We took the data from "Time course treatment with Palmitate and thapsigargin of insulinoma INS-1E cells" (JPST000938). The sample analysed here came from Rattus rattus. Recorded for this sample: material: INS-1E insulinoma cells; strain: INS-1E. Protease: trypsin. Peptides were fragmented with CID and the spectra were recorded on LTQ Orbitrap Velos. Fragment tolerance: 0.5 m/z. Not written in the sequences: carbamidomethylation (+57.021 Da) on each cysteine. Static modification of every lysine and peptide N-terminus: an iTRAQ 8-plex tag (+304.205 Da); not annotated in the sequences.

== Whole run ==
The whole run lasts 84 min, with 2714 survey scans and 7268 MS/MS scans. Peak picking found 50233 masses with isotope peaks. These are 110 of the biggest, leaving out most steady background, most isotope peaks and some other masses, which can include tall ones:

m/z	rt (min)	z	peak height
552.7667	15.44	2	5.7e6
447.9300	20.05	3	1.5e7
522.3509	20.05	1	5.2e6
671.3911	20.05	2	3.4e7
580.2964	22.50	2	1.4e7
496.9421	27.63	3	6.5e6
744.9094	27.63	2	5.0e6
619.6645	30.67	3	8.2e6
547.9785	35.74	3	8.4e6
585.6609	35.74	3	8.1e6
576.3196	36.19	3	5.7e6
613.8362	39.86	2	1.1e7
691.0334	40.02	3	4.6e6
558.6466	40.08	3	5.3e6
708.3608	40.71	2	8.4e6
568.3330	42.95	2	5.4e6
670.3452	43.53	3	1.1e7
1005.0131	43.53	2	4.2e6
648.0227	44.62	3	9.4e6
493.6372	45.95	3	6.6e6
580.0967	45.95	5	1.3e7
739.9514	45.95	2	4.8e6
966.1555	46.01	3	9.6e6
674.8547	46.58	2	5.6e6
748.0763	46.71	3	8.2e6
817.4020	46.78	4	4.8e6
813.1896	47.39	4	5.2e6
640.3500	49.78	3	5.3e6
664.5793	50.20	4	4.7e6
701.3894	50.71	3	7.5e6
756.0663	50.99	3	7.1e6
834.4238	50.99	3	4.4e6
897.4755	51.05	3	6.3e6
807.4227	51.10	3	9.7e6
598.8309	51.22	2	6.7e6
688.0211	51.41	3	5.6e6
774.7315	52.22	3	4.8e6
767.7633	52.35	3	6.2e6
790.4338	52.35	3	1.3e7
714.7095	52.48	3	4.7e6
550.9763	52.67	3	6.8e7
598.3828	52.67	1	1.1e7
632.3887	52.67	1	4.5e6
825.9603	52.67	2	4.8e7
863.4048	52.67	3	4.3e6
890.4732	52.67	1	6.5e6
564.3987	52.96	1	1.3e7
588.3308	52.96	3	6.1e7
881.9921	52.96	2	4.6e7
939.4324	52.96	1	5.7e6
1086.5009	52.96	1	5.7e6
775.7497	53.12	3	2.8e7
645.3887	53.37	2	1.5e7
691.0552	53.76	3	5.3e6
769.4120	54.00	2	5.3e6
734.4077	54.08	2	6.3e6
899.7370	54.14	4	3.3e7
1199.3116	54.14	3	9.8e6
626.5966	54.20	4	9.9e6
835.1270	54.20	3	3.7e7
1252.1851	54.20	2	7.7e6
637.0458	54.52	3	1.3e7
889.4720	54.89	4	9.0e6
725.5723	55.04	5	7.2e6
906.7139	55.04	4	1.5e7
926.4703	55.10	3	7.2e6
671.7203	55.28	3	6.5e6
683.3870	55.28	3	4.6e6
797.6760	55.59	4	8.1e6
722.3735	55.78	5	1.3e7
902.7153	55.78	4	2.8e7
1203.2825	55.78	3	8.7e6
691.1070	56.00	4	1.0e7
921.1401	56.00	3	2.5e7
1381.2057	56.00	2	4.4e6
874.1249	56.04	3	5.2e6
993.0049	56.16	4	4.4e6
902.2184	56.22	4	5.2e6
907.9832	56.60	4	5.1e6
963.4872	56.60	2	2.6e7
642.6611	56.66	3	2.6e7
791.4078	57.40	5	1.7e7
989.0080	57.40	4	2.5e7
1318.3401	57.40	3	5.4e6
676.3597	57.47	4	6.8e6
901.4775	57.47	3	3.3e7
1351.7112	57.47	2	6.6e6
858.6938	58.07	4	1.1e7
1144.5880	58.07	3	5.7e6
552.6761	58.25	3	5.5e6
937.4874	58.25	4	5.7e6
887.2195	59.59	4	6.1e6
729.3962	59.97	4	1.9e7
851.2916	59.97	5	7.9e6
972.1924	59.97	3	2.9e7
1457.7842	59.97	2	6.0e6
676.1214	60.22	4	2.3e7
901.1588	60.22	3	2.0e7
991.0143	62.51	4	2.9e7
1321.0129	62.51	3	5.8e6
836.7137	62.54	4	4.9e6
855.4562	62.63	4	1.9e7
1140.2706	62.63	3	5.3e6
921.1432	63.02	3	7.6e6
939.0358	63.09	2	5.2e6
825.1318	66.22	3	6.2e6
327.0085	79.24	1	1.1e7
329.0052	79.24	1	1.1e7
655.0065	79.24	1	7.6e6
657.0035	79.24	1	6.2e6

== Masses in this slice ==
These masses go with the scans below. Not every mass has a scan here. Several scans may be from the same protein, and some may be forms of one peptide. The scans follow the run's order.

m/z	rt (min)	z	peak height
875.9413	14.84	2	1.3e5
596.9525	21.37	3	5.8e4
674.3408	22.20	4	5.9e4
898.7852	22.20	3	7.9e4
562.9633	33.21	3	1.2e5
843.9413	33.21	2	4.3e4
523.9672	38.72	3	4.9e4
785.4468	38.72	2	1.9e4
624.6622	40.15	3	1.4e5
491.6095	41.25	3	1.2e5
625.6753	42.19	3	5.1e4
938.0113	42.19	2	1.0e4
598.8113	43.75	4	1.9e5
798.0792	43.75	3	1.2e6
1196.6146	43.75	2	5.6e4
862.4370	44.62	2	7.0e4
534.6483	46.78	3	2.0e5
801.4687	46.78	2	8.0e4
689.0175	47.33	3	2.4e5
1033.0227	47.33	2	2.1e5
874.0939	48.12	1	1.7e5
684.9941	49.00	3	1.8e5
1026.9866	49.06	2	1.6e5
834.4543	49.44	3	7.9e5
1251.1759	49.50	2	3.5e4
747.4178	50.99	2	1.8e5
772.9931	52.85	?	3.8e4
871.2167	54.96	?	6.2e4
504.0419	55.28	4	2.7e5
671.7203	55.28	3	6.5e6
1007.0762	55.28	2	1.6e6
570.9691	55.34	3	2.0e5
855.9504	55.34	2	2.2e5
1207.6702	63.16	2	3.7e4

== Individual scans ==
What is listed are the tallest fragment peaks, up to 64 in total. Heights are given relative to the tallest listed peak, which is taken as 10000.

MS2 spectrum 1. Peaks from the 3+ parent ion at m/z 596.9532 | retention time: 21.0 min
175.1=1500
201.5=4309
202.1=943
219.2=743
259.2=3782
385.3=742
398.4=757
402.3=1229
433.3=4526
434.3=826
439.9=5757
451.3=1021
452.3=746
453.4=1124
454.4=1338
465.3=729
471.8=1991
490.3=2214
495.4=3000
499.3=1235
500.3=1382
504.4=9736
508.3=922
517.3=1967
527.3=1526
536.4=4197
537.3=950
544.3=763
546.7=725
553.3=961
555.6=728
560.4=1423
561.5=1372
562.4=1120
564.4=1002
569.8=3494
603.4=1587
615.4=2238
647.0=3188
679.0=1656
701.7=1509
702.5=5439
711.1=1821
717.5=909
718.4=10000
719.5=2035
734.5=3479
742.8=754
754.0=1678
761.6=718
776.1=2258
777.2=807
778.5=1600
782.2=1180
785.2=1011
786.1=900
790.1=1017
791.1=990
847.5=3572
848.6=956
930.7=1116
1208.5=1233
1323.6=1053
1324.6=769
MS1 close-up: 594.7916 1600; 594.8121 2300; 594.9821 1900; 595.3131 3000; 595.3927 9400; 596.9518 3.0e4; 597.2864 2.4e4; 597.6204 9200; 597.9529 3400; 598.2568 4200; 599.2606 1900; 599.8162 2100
Best hit: QGLDEM[Oxidation]YDDARR [0.99]
Identified fragments: 175.1: y_1 | 259.2: y_4++ | 385.3: y_3-NH3 | 398.4: y_6++ | 402.3: y_3 | 433.3: b_1 | 434.3: b_1 13C | 471.8: y_7++ | 490.3: b_2 | 499.3: y_4-H2O | 500.3: y_4-NH3 | 517.3: y_4 | 527.3: y_8-H2O++ | 536.4: y_8++ | 603.4: b_3 | 615.4: y_5-NH3 | 679.0: y_11++ | 718.4: b_4 | 719.5: b_4 13C | 847.5: b_5 | 848.6: b_5 13C

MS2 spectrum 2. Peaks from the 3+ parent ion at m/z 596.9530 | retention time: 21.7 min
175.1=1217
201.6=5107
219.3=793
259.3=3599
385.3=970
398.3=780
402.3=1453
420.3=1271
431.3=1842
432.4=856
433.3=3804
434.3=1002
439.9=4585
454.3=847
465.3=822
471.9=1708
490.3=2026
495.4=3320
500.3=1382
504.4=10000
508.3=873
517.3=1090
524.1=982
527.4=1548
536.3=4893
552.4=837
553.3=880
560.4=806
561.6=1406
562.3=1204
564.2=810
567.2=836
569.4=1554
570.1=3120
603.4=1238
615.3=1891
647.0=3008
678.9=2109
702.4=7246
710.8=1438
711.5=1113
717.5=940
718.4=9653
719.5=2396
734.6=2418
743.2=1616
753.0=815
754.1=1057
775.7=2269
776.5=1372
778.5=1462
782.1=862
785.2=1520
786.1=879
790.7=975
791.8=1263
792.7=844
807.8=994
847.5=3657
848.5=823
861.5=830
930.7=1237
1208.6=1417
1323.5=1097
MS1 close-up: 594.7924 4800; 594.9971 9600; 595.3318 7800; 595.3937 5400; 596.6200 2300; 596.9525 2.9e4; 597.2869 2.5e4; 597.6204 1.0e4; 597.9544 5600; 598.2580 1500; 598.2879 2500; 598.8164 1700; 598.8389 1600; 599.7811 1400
The same precursor as scan 1. The peaks in common include that scan's y_1, y_3, y_4, y_4++, y_6++, y_7++, y_8++ and y_11++.
Best hit: QGLDEM[Oxidation]YDDARR [0.99]
Identified fragments: 175.1: y_1 | 201.6: y_3++ | 259.3: y_4++ | 385.3: y_3-NH3 | 398.3: y_6++ | 402.3: y_3 | 433.3: b_1 | 434.3: b_1 13C | 471.9: y_7++ | 490.3: b_2 | 500.3: y_4-NH3 | 517.3: y_4 | 536.3: y_8++ | 603.4: b_3 | 615.3: y_5-NH3 | 678.9: y_11++ | 718.4: b_4 | 719.5: b_4 13C | 807.8: b_11++ | 847.5: b_5 | 848.5: b_5 13C

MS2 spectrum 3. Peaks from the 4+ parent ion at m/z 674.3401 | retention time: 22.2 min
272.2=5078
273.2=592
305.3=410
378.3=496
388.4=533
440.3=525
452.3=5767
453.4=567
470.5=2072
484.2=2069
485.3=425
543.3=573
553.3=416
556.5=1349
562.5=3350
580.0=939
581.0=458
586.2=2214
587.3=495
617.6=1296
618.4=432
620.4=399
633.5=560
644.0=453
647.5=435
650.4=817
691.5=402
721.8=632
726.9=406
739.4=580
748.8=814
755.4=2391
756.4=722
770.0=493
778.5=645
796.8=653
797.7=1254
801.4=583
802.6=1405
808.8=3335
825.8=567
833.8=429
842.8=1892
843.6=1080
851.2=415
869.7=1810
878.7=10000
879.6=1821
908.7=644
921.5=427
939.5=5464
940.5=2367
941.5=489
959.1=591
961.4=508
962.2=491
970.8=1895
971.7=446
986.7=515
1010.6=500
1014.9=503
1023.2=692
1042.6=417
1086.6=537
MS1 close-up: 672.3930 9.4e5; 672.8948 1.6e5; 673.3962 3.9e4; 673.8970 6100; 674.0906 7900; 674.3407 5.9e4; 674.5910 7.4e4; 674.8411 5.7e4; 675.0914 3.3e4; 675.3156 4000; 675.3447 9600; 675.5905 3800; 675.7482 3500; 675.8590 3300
Best hit: M[Oxidation]PTQTDEEKAPSPAAEDPR [0.99]
Identified fragments: 272.2: y_2 | 452.3: b_1 | 453.4: b_1 13C | 470.5: y_9++ | 562.5: b_7++ | 650.4: b_3 | 748.8: y_18+++ | 755.4: y_7 | 756.4: y_7 13C | 778.5: b_4 | 842.8: b_9++ or y_13-NH3++ | 851.2: y_13++ | 869.7: b_10-H2O++ | 878.7: b_10++ | 908.7: y_14++ | 921.5: y_9-H2O | 939.5: y_9 | 940.5: y_9 13C | 959.1: y_15++ | 970.8: b_12++ | 1010.6: y_10 | 1023.2: y_16++

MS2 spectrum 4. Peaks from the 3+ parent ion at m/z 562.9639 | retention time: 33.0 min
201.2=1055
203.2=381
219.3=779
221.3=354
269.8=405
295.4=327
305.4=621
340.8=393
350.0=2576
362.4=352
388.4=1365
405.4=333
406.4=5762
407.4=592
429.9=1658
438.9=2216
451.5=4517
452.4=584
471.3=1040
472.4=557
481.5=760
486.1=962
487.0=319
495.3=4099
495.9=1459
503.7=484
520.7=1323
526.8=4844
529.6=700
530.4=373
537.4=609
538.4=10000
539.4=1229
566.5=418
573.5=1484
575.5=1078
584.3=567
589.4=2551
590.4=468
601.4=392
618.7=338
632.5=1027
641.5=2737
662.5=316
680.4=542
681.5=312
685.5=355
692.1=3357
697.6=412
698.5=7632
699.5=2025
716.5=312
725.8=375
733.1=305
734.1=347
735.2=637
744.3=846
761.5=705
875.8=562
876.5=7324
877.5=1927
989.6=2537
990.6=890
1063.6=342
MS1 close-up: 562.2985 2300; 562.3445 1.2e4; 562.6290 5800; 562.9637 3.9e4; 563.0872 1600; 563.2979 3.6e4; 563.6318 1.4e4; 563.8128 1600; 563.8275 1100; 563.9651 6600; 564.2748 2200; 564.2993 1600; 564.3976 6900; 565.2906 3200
Best hit: TPEEDLCSK [0.99]
Identified fragments: 269.8: y_2++ | 350.0: y_3++ | 406.4: y_4++ or b_1 | 429.9: b_5-H2O++ | 438.9: b_5++ | 451.5: y_1 | 452.4: y_1 13C | 495.3: b_6++ | 538.4: y_2 | 539.4: y_2 13C | 575.5: b_7++ | 632.5: b_3 | 641.5: y_8++ | 680.4: y_3-H2O | 698.5: y_3 | 699.5: y_3 13C | 761.5: b_4 | 876.5: b_5 | 877.5: b_5 13C | 989.6: b_6 | 990.6: b_6 13C

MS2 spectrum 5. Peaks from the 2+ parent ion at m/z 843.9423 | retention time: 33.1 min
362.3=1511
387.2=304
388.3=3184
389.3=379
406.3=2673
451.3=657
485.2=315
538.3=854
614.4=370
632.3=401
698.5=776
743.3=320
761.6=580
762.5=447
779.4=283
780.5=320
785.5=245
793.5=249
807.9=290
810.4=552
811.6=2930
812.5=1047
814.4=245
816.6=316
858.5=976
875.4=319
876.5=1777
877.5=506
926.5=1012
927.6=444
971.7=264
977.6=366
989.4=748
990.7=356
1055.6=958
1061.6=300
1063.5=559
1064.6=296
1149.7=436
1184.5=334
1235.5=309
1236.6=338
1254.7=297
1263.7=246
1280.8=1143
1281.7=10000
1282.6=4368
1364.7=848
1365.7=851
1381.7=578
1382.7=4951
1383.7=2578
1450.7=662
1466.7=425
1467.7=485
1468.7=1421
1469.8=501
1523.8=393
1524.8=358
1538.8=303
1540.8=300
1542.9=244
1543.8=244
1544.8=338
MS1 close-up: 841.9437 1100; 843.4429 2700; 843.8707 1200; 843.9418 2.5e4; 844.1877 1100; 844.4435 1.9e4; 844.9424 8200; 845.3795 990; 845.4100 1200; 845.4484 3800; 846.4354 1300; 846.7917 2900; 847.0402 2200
The same neutral mass as scan 4, in a different charge state and at about the same time. Shared peaks include that scan's b_5, b_6, y_1, y_2 and y_3.
Best hit: TPEEDLCSK [0.99]
Identified fragments: 406.3: b_1 | 451.3: y_1 | 538.3: y_2 | 614.4: b_3-H2O | 698.5: y_3 | 793.5: y_4-H2O | 811.6: y_4 | 812.5: y_4 13C | 858.5: b_5-H2O | 876.5: b_5 | 877.5: b_5 13C | 926.5: y_5 | 927.6: y_5 13C | 971.7: b_6-H2O | 989.4: b_6 | 1055.6: y_6 | 1149.7: b_7 | 1184.5: y_7 | 1236.6: b_8 | 1263.7: y_8-H2O | 1281.7: y_8 | 1282.6: y_8 13C

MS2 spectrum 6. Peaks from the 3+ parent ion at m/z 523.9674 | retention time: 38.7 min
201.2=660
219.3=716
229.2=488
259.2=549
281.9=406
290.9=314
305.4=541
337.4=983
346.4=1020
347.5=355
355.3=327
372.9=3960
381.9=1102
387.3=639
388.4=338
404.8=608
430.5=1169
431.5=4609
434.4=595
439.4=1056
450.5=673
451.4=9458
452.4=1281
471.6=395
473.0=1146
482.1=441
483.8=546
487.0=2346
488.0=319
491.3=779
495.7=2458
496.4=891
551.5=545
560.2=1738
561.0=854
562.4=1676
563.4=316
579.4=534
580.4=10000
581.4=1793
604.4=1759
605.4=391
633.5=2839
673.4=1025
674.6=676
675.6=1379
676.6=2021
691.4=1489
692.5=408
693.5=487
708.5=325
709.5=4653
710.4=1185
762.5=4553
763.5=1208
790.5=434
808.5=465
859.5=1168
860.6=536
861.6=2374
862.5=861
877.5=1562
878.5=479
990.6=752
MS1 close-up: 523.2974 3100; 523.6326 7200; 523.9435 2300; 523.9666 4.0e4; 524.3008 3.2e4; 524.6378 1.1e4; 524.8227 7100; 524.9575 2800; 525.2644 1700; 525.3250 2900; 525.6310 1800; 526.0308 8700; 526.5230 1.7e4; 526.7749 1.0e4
Best hit: DAISAVEEK [0.99]
Identified fragments: 290.9: y_2++ | 337.4: b_4-H2O++ | 346.4: b_4++ | 355.3: y_3++ | 372.9: b_5-H2O++ | 381.9: b_5++ | 404.8: y_4++ | 431.5: b_6++ | 434.4: y_1-NH3 | 451.4: y_1 | 452.4: y_1 13C | 483.8: y_6++ | 487.0: b_7-H2O++ | 491.3: b_2 | 495.7: b_7++ | 551.5: b_8-H2O++ | 562.4: y_2-H2O | 580.4: y_2 | 581.4: y_2 13C | 604.4: b_3 | 605.4: b_3 13C | 673.4: b_4-H2O | 691.4: b_4 | 709.5: y_3 | 710.4: y_3 13C | 762.5: b_5 | 763.5: b_5 13C | 790.5: y_4-H2O | 808.5: y_4 | 861.6: b_6 | 862.5: b_6 13C | 990.6: b_7

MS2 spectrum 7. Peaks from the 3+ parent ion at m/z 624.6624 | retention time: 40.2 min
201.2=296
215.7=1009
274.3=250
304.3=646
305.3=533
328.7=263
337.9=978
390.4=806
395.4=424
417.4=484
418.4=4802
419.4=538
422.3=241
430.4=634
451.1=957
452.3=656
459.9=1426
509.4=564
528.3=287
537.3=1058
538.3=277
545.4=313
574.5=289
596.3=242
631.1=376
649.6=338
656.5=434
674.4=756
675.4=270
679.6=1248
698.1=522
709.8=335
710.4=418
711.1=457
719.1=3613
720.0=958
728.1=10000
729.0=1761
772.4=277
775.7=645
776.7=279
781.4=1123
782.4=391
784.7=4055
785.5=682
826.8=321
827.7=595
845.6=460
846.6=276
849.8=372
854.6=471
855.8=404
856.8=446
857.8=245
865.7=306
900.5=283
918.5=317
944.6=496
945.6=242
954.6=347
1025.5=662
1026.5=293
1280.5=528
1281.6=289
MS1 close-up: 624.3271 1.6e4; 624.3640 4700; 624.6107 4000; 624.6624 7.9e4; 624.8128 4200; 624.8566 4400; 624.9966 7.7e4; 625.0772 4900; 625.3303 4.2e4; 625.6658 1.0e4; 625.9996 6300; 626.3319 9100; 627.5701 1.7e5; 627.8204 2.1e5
Best hit: LPPLNDEDEDVRR [0.99]
Identified fragments: 215.7: y_3++ | 337.9: y_5++ | 390.4: a_1 | 395.4: y_6++ | 418.4: b_1 | 419.4: b_1 13C | 430.4: y_3 | 451.1: y_7-H2O++ | 459.9: y_7++ | 545.4: y_4 | 574.5: y_9++ | 631.1: y_10++ | 656.5: y_5-H2O | 674.4: y_5 | 675.4: y_5 13C | 679.6: y_11++ | 719.1: y_12-H2O++ | 728.1: y_12++ | 918.5: y_7 | 954.6: b_6

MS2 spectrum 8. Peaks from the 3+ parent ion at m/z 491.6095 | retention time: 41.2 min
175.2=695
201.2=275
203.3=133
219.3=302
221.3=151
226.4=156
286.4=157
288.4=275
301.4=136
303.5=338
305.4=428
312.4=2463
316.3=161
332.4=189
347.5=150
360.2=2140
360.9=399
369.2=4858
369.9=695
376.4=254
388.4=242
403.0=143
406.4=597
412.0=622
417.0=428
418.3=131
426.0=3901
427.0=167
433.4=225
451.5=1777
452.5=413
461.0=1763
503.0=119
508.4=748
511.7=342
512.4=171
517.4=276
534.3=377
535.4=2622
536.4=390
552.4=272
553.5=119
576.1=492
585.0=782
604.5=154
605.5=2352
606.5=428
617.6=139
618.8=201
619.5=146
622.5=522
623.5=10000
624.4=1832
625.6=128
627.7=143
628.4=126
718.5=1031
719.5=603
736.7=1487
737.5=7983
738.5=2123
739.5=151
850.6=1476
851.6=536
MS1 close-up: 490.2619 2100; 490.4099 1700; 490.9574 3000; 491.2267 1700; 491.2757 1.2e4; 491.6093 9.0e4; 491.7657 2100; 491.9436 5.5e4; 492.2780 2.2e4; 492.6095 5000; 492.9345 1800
Best hit: M[Oxidation]TISPDGK [0.30] or MTISP[Oxidation]DGK [0.15] or AVDEMNGK selected as M+1 [0.05]
Identified fragments, assuming the first: 312.4: y_3++ | 360.9: y_4++ | 426.0: b_5++ | 433.4: y_1-H2O | 451.5: y_1 | 461.0: y_6++ | 508.4: y_2 | 535.4: b_2-H2O | 536.4: b_2-H2O 13C | 605.5: y_3-H2O | 623.5: y_3 | 624.4: y_3 13C | 850.6: b_5 | 851.6: b_5 13C

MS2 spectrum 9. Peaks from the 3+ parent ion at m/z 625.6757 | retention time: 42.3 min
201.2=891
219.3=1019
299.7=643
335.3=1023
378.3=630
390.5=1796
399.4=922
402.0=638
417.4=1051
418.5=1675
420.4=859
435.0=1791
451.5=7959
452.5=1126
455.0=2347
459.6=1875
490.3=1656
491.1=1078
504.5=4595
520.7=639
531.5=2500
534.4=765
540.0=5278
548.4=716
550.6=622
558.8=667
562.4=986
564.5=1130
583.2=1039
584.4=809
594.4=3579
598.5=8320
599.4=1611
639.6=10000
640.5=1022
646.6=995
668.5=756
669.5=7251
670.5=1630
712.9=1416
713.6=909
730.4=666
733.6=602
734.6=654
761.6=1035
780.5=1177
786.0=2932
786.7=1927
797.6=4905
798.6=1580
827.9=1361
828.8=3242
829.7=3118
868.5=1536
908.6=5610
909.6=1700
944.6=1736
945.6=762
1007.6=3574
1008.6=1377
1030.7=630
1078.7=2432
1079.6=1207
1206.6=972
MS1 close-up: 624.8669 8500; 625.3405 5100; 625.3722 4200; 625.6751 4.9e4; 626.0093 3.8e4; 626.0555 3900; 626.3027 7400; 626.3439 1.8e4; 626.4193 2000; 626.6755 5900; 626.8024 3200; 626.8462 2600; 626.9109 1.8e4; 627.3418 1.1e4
Best hit: LIDDM[Oxidation]VAQAM[Oxidation]K [0.99]
Identified fragments: 299.7: y_2++ | 335.3: y_3++ | 399.4: y_4++ | 418.5: b_1 | 435.0: y_5++ | 451.5: y_1 | 452.5: y_1 13C | 455.0: b_5++ | 504.5: b_6++ | 531.5: b_2 | 540.0: b_7++ | 598.5: y_2 | 599.4: y_2 13C | 639.6: b_9++ | 646.6: b_3 | 669.5: y_3 | 670.5: y_3 13C | 712.9: b_10++ | 733.6: a_4 | 761.6: b_4 | 780.5: y_4-NH3 | 797.6: y_4 | 798.6: y_4 13C | 868.5: y_5 | 908.6: b_5 | 909.6: b_5 13C | 1007.6: b_6 | 1008.6: b_6 13C | 1078.7: b_7 | 1079.6: b_7 13C | 1206.6: b_8

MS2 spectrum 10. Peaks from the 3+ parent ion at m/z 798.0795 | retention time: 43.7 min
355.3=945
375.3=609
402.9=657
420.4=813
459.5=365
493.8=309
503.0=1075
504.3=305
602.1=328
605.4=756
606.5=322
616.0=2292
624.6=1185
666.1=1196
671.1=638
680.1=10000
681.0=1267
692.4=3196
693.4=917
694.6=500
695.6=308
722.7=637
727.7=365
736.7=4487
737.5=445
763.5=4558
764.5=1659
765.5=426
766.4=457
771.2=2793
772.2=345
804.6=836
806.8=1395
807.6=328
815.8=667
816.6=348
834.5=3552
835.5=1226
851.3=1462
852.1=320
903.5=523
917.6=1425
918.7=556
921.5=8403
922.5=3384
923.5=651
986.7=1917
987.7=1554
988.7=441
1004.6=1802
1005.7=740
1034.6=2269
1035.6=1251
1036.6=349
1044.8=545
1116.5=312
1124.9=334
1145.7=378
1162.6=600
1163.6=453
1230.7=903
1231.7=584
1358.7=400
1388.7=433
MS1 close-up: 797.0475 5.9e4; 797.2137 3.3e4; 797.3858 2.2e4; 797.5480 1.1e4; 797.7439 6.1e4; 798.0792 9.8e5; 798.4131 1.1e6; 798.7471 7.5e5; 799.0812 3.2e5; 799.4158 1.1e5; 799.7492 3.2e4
Best hit: DRVEISPEQLSAASTEAER [0.99]
Identified fragments: 375.3: y_3 | 402.9: b_4++ | 420.4: b_1 | 459.5: b_5++ | 503.0: b_6++ | 504.3: y_4 | 605.4: y_5 | 606.5: y_5 13C | 616.0: b_8++ | 680.1: b_9++ | 692.4: y_6 | 693.4: y_6 13C | 736.7: b_10++ | 763.5: y_7 | 764.5: y_7 13C | 771.2: b_11-H2O++ | 804.6: b_4 | 806.8: b_12-H2O++ | 834.5: y_8 | 835.5: y_8 13C | 851.3: b_13++ | 903.5: y_9-H2O | 917.6: b_5 | 918.7: b_5 13C | 921.5: y_9 | 922.5: y_9 13C | 986.7: b_6-H2O | 1004.6: b_6 | 1005.7: b_6 13C | 1034.6: y_10 | 1035.6: y_10 13C | 1145.7: y_11-NH3 | 1162.6: y_11 | 1163.6: y_11 13C | 1230.7: b_8 | 1231.7: b_8 13C | 1358.7: b_9 | 1388.7: y_13

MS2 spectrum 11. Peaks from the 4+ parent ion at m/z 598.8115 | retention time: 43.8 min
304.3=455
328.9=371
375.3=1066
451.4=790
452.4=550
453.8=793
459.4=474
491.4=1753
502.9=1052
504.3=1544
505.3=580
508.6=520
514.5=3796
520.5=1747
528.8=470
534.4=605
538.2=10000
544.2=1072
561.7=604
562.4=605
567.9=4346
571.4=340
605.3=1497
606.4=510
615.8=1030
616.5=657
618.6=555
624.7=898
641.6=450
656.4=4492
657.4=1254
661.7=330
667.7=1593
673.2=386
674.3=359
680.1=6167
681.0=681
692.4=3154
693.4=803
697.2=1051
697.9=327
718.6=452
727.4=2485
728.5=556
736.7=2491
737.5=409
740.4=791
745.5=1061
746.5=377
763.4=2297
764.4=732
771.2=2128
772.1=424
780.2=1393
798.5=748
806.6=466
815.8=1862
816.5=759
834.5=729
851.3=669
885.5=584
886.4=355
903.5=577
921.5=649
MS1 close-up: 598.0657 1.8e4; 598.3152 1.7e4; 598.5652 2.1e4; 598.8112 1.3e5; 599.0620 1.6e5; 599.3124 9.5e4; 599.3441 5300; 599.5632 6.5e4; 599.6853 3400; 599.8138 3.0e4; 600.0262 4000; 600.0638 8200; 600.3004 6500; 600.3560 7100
The same neutral mass as scan 10, in a different charge state and at about the same time. Shared peaks include that scan's b_10++, y_3, y_4, y_5, y_6, y_7, y_8 and y_9.
Best hit: DRVEISPEQLSAASTEAER [0.99]
Identified fragments: 304.3: y_2 | 375.3: y_3 | 502.9: b_6++ | 504.3: y_4 | 505.3: y_4 13C | 605.3: y_5 | 606.4: y_5 13C | 615.8: b_8++ | 680.1: b_9++ | 692.4: y_6 | 693.4: y_6 13C | 736.7: b_10++ | 745.5: y_7-H2O | 746.5: y_7-H2O 13C | 763.4: y_7 | 764.4: y_7 13C | 771.2: b_11-H2O++ | 780.2: b_11++ | 815.8: b_12++ | 834.5: y_8 | 903.5: y_9-H2O | 921.5: y_9

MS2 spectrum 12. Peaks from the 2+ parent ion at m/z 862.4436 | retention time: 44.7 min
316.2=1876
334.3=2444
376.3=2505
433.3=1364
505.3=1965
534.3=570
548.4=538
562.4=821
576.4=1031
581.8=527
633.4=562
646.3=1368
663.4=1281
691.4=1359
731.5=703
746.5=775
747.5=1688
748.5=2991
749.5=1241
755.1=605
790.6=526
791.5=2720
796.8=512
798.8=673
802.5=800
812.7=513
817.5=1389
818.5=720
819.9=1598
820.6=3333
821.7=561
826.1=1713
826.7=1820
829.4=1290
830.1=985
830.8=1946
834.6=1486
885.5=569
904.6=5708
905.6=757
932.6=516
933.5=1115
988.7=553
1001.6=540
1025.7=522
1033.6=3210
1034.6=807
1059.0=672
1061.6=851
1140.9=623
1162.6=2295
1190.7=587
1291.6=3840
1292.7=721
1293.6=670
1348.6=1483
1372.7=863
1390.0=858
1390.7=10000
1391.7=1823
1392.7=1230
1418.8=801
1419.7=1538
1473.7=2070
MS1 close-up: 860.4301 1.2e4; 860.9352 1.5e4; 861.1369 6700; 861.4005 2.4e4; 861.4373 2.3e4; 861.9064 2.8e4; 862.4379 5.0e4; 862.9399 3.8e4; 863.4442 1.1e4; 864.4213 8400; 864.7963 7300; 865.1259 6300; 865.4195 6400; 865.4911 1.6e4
Best hit: no peptide assigned

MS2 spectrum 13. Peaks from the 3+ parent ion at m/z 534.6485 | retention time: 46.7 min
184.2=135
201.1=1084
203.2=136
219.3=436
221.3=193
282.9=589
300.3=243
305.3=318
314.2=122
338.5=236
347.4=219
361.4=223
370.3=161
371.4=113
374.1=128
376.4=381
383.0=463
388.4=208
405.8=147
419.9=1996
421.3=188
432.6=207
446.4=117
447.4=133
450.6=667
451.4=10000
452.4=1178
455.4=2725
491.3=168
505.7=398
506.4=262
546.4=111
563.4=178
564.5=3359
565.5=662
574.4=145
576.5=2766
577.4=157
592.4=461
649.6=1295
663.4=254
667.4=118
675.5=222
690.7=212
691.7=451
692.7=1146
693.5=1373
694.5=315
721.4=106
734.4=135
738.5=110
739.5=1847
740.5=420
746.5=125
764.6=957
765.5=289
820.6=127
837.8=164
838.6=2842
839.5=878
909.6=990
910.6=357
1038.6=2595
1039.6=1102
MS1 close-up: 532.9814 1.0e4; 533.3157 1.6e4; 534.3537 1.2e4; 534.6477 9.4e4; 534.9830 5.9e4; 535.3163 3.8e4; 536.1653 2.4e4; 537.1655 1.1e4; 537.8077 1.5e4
Best hit: AN[Deamidated]TFVAELK [0.98]
Identified fragments: 282.9: y_2++ | 347.4: y_3++ | 361.4: b_4-H2O++ | 376.4: b_1 | 383.0: y_4++ | 419.9: b_5++ | 432.6: y_5++ | 451.4: y_1 | 452.4: y_1 13C | 455.4: b_6++ | 564.5: y_2 | 565.5: y_2 13C | 576.5: b_8++ | 592.4: b_3 | 675.5: y_3-H2O | 693.5: y_3 | 694.5: y_3 13C | 739.5: b_4 | 740.5: b_4 13C | 764.6: y_4 | 765.5: y_4 13C | 838.6: b_5 | 839.5: b_5 13C | 909.6: b_6 | 910.6: b_6 13C | 1038.6: b_7 | 1039.6: b_7 13C

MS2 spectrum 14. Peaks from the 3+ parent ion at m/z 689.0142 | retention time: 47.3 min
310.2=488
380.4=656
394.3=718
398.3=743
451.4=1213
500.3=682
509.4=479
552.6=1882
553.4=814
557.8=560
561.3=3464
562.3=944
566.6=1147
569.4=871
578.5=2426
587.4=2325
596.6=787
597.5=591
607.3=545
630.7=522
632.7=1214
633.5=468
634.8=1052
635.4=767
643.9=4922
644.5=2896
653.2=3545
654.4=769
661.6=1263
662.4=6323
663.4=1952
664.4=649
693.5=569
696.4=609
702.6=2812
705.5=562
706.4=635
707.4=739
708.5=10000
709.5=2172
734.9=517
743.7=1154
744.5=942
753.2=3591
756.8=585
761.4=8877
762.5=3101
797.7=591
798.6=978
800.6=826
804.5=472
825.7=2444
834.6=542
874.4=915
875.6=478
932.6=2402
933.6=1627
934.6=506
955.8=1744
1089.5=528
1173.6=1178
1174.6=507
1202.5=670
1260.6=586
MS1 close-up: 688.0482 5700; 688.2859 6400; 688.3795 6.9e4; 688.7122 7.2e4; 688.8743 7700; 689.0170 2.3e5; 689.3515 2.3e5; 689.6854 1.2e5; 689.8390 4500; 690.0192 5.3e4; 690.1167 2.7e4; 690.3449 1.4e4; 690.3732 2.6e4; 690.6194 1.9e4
Best hit: STGGTPPDSSLVTYELH [0.99]
Identified fragments: 398.3: y_3 | 500.3: b_8-H2O++ | 509.4: b_8++ | 561.3: y_4 | 562.3: y_4 13C | 587.4: b_10-H2O++ | 596.6: b_10++ | 607.3: b_4 | 643.9: b_11-H2O++ | 653.2: b_11++ | 662.4: y_5 | 663.4: y_5 13C | 693.5: b_12-H2O++ | 702.6: b_12++ | 708.5: b_5 | 709.5: b_5 13C | 753.2: b_13++ | 761.4: y_6 | 762.5: y_6 13C | 825.7: b_14-H2O++ | 834.6: b_14++ | 874.4: y_7 | 875.6: y_7 13C | 955.8: b_16++ | 1173.6: b_10-H2O | 1174.6: b_10-H2O 13C | 1260.6: y_11

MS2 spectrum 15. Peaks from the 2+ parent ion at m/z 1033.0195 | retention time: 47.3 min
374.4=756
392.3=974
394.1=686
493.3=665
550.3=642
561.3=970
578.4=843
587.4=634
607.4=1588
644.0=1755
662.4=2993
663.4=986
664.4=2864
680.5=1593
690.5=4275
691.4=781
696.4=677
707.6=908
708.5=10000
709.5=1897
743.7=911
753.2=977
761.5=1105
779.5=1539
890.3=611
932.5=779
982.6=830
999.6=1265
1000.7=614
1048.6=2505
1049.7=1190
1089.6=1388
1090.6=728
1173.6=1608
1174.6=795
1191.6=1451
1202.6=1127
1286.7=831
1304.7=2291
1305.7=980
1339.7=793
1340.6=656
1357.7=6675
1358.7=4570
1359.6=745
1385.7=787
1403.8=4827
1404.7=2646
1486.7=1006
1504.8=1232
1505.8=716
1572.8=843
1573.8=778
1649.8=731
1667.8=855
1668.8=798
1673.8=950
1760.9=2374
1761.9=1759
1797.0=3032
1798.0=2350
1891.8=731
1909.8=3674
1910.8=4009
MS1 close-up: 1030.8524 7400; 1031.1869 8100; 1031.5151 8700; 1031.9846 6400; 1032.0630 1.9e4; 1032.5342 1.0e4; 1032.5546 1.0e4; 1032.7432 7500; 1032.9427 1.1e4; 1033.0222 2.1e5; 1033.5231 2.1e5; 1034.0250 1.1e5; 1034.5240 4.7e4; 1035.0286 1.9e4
The same neutral mass as scan 14, in a different charge state and at about the same time. The peaks in common include scan 14's b_4, b_5, y_4, y_5 and y_6.
Best hit: STGGTPPDSSLVTYELH [0.99]
Identified fragments: 392.3: b_1 | 493.3: b_2 | 550.3: b_3 | 561.3: y_4 | 607.4: b_4 | 662.4: y_5 | 663.4: y_5 13C | 680.5: a_5 | 690.5: b_5-H2O | 708.5: b_5 | 709.5: b_5 13C | 761.5: y_6 | 999.6: b_8-H2O | 1000.7: b_8-H2O 13C | 1048.6: y_9 | 1049.7: y_9 13C | 1173.6: b_10-H2O | 1191.6: b_10 | 1286.7: b_11-H2O | 1304.7: b_11 | 1305.7: b_11 13C | 1339.7: y_12-H2O | 1340.6: y_12-H2O 13C | 1357.7: y_12 | 1358.7: y_12 13C | 1385.7: b_12-H2O | 1403.8: b_12 | 1404.7: b_12 13C | 1504.8: b_13 | 1505.8: b_13 13C | 1572.8: y_15 | 1573.8: y_15 13C | 1649.8: b_14-H2O | 1667.8: b_14 | 1668.8: b_14 13C | 1673.8: y_16 | 1797.0: b_15 | 1798.0: b_15 13C

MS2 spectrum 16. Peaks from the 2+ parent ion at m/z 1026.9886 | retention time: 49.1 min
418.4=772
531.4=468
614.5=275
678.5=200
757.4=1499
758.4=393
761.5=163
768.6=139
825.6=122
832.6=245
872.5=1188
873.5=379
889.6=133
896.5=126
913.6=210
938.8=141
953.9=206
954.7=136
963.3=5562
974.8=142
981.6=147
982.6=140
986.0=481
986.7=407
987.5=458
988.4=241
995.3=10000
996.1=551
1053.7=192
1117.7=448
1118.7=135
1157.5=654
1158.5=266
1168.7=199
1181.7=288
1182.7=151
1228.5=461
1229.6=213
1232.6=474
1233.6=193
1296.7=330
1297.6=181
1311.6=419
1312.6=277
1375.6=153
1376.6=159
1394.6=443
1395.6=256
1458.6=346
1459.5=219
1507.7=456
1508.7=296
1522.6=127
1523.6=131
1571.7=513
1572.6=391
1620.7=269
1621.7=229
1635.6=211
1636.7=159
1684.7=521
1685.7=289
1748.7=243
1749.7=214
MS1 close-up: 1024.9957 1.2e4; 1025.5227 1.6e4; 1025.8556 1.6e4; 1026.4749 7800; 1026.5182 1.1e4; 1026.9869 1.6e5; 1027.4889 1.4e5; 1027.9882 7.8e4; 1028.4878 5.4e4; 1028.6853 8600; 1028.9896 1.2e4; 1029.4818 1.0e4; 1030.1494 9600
Best hit: LLM[Oxidation]M[Oxidation]AGIDDCYTSAR [0.99]
Identified fragments: 418.4: b_1 | 531.4: b_2 | 678.5: b_3 | 757.4: y_6 | 758.4: y_6 13C | 872.5: y_7 | 873.5: y_7 13C | 896.5: b_5 | 987.5: y_8 | 988.4: y_8 13C | 1157.5: y_10 | 1158.5: y_10 13C | 1181.7: b_8 | 1182.7: b_8 13C | 1228.5: y_11 | 1229.6: y_11 13C | 1296.7: b_9 | 1297.6: b_9 13C | 1635.6: y_14 | 1636.7: y_14 13C

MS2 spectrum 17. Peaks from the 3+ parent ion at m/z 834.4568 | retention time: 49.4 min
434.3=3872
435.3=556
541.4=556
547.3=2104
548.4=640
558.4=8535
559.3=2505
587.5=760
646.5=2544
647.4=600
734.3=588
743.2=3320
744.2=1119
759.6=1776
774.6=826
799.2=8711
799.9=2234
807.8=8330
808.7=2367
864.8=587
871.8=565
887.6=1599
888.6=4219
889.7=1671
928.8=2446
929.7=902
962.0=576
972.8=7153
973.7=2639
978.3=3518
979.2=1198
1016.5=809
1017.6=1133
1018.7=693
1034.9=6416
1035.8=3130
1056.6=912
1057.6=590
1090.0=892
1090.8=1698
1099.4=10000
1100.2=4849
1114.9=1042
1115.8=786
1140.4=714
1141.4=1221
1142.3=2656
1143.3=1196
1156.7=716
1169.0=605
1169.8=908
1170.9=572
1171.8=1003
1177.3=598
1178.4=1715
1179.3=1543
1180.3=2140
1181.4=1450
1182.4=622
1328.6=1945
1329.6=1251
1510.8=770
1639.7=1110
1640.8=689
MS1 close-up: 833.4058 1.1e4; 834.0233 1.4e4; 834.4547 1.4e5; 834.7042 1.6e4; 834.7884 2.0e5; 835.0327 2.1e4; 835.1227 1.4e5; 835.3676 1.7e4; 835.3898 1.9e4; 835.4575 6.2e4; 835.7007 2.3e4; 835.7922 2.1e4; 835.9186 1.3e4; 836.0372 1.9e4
Best hit: EIVIEERPSQELTDLNGVR [0.99]
Identified fragments: 434.3: b_1 | 435.3: b_1 13C | 541.4: y_5-NH3 | 547.3: b_2 | 548.4: b_2 13C | 558.4: y_5 | 559.3: y_5 13C | 587.5: b_7++ | 646.5: b_3 | 647.4: b_3 13C | 743.2: y_13++ | 759.6: b_4 | 774.6: y_7 | 807.8: y_14++ or b_11++ | 864.8: b_12++ | 871.8: y_15++ | 887.6: y_8 | 888.6: b_5 | 889.7: b_5 13C | 928.8: y_16++ | 972.8: b_14++ | 978.3: y_17++ | 1016.5: y_9 | 1017.6: b_6 | 1018.7: b_6 13C | 1034.9: y_18++ | 1114.9: b_17++ | 1156.7: b_7-NH3 | 1328.6: y_12 | 1329.6: y_12 13C

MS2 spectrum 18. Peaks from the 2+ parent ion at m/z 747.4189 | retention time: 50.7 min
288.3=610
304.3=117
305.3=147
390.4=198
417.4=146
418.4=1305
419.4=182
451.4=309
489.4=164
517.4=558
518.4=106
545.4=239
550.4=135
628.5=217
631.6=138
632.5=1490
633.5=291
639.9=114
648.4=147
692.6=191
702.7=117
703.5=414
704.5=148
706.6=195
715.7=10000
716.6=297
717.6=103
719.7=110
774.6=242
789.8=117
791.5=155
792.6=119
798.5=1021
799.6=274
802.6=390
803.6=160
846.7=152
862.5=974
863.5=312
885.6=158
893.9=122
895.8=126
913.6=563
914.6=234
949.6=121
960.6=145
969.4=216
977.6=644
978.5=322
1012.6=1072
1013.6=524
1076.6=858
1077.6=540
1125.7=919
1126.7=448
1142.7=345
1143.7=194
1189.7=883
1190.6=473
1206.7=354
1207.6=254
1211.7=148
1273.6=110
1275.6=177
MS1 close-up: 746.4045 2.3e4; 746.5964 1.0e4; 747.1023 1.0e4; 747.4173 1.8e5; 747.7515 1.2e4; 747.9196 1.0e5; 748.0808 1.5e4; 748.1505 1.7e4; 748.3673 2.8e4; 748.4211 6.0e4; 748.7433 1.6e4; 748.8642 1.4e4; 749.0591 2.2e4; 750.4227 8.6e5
Best hit: LVDAVM[Oxidation]GAEIR [0.99]
Identified fragments: 288.3: y_2 | 418.4: b_1 | 419.4: b_1 13C | 517.4: b_2 | 518.4: b_2 13C | 545.4: y_5 | 632.5: b_3 | 633.5: b_3 13C | 703.5: b_4 | 704.5: b_4 13C | 774.6: a_5 | 802.6: b_5 | 803.6: b_5 13C | 862.5: y_8 | 863.5: y_8 13C | 949.6: b_6 | 977.6: y_9 | 978.5: y_9 13C | 1076.6: y_10 | 1077.6: b_8 | 1189.7: b_9-NH3 | 1190.6: b_9-NH3 13C | 1206.7: b_9 | 1207.6: b_9 13C

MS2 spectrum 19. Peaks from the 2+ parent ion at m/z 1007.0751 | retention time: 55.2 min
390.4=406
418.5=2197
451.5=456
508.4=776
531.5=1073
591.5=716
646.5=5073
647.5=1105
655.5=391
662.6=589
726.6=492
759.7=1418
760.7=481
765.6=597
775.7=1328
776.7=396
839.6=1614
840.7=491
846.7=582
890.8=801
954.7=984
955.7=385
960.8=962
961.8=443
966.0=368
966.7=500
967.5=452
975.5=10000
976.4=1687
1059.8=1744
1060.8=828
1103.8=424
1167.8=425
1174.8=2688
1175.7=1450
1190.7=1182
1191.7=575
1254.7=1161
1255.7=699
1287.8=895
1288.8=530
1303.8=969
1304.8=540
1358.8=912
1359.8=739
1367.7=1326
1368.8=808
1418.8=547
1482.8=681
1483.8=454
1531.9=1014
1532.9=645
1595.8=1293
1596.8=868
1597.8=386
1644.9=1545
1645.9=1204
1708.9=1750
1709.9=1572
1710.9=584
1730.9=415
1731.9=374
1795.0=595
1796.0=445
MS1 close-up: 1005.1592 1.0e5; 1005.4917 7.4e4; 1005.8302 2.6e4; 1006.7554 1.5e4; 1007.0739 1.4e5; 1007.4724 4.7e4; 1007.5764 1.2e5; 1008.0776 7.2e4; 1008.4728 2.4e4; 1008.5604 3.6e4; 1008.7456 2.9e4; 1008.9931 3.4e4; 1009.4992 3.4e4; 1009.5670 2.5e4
Best hit: ILDISNVDLAM[Oxidation]GK [0.99]
Identified fragments: 390.4: a_1 | 418.5: b_1 | 451.5: y_1 | 508.4: y_2 | 531.5: b_2 | 646.5: b_3 | 647.5: b_3 13C | 655.5: y_3 | 726.6: y_4 | 759.7: b_4 | 760.7: b_4 13C | 839.6: y_5 | 840.7: y_5 13C | 846.7: b_5 | 954.7: y_6 | 955.7: y_6 13C | 960.8: b_6 | 961.8: b_6 13C | 1059.8: b_7 | 1060.8: b_7 13C | 1167.8: y_8 | 1174.8: b_8 | 1175.7: b_8 13C | 1254.7: y_9 | 1255.7: y_9 13C | 1287.8: b_9 | 1288.8: b_9 13C | 1358.8: b_10 | 1359.8: b_10 13C | 1367.7: y_10 | 1368.8: y_10 13C | 1482.8: y_11 | 1483.8: y_11 13C | 1595.8: y_12 | 1596.8: y_12 13C

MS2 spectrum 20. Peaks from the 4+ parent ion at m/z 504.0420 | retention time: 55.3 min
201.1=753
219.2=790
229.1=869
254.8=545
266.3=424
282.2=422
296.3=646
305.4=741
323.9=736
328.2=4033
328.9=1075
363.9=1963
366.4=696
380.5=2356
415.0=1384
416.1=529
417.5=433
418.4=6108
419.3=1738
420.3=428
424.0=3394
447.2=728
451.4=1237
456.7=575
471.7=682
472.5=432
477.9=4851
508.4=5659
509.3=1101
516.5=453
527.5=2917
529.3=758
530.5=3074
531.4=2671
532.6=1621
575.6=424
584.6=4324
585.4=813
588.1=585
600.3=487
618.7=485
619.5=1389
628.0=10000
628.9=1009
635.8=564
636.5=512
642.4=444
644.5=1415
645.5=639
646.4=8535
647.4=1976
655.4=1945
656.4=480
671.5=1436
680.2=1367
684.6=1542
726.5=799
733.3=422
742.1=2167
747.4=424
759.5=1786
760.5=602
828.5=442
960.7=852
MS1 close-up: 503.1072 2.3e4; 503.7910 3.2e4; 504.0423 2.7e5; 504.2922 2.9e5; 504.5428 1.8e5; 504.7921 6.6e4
Same neutral mass as scan 19, at another charge and at about the same time. The peaks in common include that scan's b_1, b_3, b_4, b_6, y_1, y_2, y_3 and y_4.
Best hit: ILDISNVDLAM[Oxidation]GK [0.99]
Identified fragments: 254.8: y_2++ | 328.2: y_3++ | 363.9: y_4++ | 380.5: b_4++ | 418.4: b_1 | 419.3: b_1 13C | 424.0: b_5++ | 451.4: y_1 | 477.9: y_6++ | 508.4: y_2 | 509.3: y_2 13C | 527.5: y_7++ | 530.5: b_7++ | 584.6: y_8++ | 628.0: y_9++ | 644.5: b_9++ | 646.4: b_3 | 647.4: b_3 13C | 655.4: y_3 | 656.4: y_3 13C | 680.2: b_10++ | 684.6: y_10++ | 726.5: y_4 | 742.1: y_11++ | 759.5: b_4 | 760.5: b_4 13C | 828.5: b_5-H2O | 960.7: b_6

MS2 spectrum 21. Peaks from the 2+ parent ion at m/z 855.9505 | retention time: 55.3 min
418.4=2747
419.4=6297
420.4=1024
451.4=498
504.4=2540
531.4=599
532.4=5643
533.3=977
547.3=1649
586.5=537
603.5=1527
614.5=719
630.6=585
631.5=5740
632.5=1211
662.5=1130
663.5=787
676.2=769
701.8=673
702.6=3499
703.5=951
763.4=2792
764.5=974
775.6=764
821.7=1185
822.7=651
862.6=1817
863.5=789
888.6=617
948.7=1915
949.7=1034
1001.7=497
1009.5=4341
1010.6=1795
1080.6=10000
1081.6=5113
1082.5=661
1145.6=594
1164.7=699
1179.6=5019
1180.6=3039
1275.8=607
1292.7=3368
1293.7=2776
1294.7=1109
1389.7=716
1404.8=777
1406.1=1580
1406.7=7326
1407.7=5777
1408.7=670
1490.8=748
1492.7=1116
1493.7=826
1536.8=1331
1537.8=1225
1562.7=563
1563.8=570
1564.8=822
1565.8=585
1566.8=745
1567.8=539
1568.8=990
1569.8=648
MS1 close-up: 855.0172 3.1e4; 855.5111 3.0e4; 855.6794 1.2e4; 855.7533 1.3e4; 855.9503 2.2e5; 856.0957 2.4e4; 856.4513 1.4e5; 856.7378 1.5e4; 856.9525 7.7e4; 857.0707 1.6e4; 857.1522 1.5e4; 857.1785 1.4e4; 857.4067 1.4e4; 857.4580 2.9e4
Best hit: NLVAFVSEEAGDR [0.99]
Identified fragments: 418.4: y_4 | 419.4: b_1 | 420.4: b_1 13C | 504.4: a_2 | 532.4: b_2 | 533.3: b_2 13C | 547.3: y_5 | 603.5: a_3 | 614.5: b_3-NH3 | 631.5: b_3 | 632.5: b_3 13C | 676.2: y_6 | 702.6: b_4 | 703.5: b_4 13C | 763.4: y_7 | 764.5: y_7 13C | 821.7: a_5 | 862.6: y_8 | 863.5: y_8 13C | 948.7: b_6 | 949.7: b_6 13C | 1009.5: y_9 | 1010.6: y_9 13C | 1080.6: y_10 | 1081.6: y_10 13C | 1164.7: b_8 | 1179.6: y_11 | 1180.6: y_11 13C | 1292.7: y_12 | 1404.8: b_11-NH3 | 1536.8: b_12 | 1537.8: b_12 13C

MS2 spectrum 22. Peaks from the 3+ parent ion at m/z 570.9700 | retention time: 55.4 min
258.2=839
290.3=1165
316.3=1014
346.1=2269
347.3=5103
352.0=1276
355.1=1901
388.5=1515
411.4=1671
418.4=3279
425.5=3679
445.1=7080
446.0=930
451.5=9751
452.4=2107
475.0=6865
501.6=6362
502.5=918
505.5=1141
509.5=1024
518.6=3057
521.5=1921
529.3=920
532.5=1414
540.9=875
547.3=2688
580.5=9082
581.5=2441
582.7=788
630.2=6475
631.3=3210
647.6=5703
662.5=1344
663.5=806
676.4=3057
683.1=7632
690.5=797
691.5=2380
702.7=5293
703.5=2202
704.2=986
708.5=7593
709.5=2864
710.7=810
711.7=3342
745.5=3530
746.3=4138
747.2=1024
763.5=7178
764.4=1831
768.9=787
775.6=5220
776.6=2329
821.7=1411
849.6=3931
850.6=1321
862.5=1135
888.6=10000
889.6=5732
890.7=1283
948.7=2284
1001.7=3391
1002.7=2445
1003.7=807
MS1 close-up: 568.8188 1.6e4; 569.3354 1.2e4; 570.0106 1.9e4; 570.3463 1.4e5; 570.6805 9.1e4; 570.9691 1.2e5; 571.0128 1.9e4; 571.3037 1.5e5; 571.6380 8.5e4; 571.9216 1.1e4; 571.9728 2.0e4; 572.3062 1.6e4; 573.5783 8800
Same neutral mass as scan 21, in a different charge state and at about the same time. Shared peaks include that scan's b_2, b_6, y_4, y_5, y_6, y_7 and y_8.
Best hit: NLVAFVSEEAGDR [0.99]
Identified fragments: 290.3: y_2 | 347.3: y_3 | 418.4: y_4 | 475.0: b_6++ | 505.5: y_9++ | 509.5: b_7-H2O++ | 518.6: b_7++ | 532.5: b_2 | 540.9: y_10++ | 547.3: y_5 | 582.7: b_8++ | 676.4: y_6 | 683.1: b_10++ | 702.7: b_4 or b_11-H2O++ | 711.7: b_11++ | 763.5: y_7 | 764.4: y_7 13C | 768.9: b_12++ | 821.7: a_5 | 849.6: b_5 | 850.6: b_5 13C | 862.5: y_8 | 948.7: b_6

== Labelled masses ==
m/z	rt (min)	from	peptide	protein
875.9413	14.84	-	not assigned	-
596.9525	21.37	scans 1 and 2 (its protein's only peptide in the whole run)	QGLDEM[Oxidation]YDDARR	Rufy2 (rests on one peptide)
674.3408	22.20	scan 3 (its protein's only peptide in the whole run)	M[Oxidation]PTQTDEEKAPSPAAEDPR	Mta3 (rests on one peptide)
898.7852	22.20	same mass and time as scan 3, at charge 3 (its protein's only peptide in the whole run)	M[Oxidation]PTQTDEEKAPSPAAEDPR	Mta3 (rests on one peptide)
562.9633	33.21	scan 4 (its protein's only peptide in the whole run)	TPEEDLCSK	Mrpl28 (rests on one peptide)
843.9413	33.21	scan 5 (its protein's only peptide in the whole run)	TPEEDLCSK	Mrpl28 (rests on one peptide)
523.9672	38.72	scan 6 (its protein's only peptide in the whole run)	DAISAVEEK	Kifbp (rests on one peptide)
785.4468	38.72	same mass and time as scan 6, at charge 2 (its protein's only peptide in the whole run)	DAISAVEEK	Kifbp (rests on one peptide)
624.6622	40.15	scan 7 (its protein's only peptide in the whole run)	LPPLNDEDEDVRR	Abca1 (rests on one peptide)
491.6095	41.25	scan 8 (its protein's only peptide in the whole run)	M[Oxidation]TISPDGK (only a guess)	Ceacam18, if the peptide is right (rests on one peptide)
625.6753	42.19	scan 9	LIDDM[Oxidation]VAQAM[Oxidation]K	Idh1
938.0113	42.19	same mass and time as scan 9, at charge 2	LIDDM[Oxidation]VAQAM[Oxidation]K	Idh1
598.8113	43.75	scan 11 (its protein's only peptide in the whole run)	DRVEISPEQLSAASTEAER	Brcc3 (rests on one peptide)
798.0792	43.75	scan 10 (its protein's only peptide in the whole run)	DRVEISPEQLSAASTEAER	Brcc3 (rests on one peptide)
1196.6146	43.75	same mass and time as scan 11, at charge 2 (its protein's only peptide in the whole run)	DRVEISPEQLSAASTEAER	Brcc3 (rests on one peptide)
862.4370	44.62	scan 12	not assigned	-
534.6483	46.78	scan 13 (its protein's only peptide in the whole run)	AN[Deamidated]TFVAELK	Mdh2 (rests on one peptide)
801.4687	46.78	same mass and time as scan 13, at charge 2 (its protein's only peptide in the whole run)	AN[Deamidated]TFVAELK	Mdh2 (rests on one peptide)
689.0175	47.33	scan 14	STGGTPPDSSLVTYELH	Dctn2
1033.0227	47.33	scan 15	STGGTPPDSSLVTYELH	Dctn2
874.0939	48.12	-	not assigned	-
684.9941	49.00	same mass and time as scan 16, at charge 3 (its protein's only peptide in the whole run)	LLM[Oxidation]M[Oxidation]AGIDDCYTSAR	Rps2 (rests on one peptide)
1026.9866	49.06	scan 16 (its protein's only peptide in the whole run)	LLM[Oxidation]M[Oxidation]AGIDDCYTSAR	Rps2 (rests on one peptide)
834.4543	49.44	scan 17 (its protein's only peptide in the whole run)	EIVIEERPSQELTDLNGVR	Mri1 (rests on one peptide)
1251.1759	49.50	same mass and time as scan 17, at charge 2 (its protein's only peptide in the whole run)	EIVIEERPSQELTDLNGVR	Mri1 (rests on one peptide)
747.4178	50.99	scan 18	LVDAVM[Oxidation]GAEIR	Hdac6
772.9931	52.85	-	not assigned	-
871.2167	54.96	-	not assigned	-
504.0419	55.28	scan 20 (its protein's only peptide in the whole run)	ILDISNVDLAM[Oxidation]GK	Timm44 (rests on one peptide)
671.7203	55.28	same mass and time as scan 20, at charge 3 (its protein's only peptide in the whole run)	ILDISNVDLAM[Oxidation]GK	Timm44 (rests on one peptide)
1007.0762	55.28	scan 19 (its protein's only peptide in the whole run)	ILDISNVDLAM[Oxidation]GK	Timm44 (rests on one peptide)
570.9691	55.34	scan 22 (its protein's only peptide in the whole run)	NLVAFVSEEAGDR	Psmg3 (rests on one peptide)
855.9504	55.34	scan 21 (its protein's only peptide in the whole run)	NLVAFVSEEAGDR	Psmg3 (rests on one peptide)
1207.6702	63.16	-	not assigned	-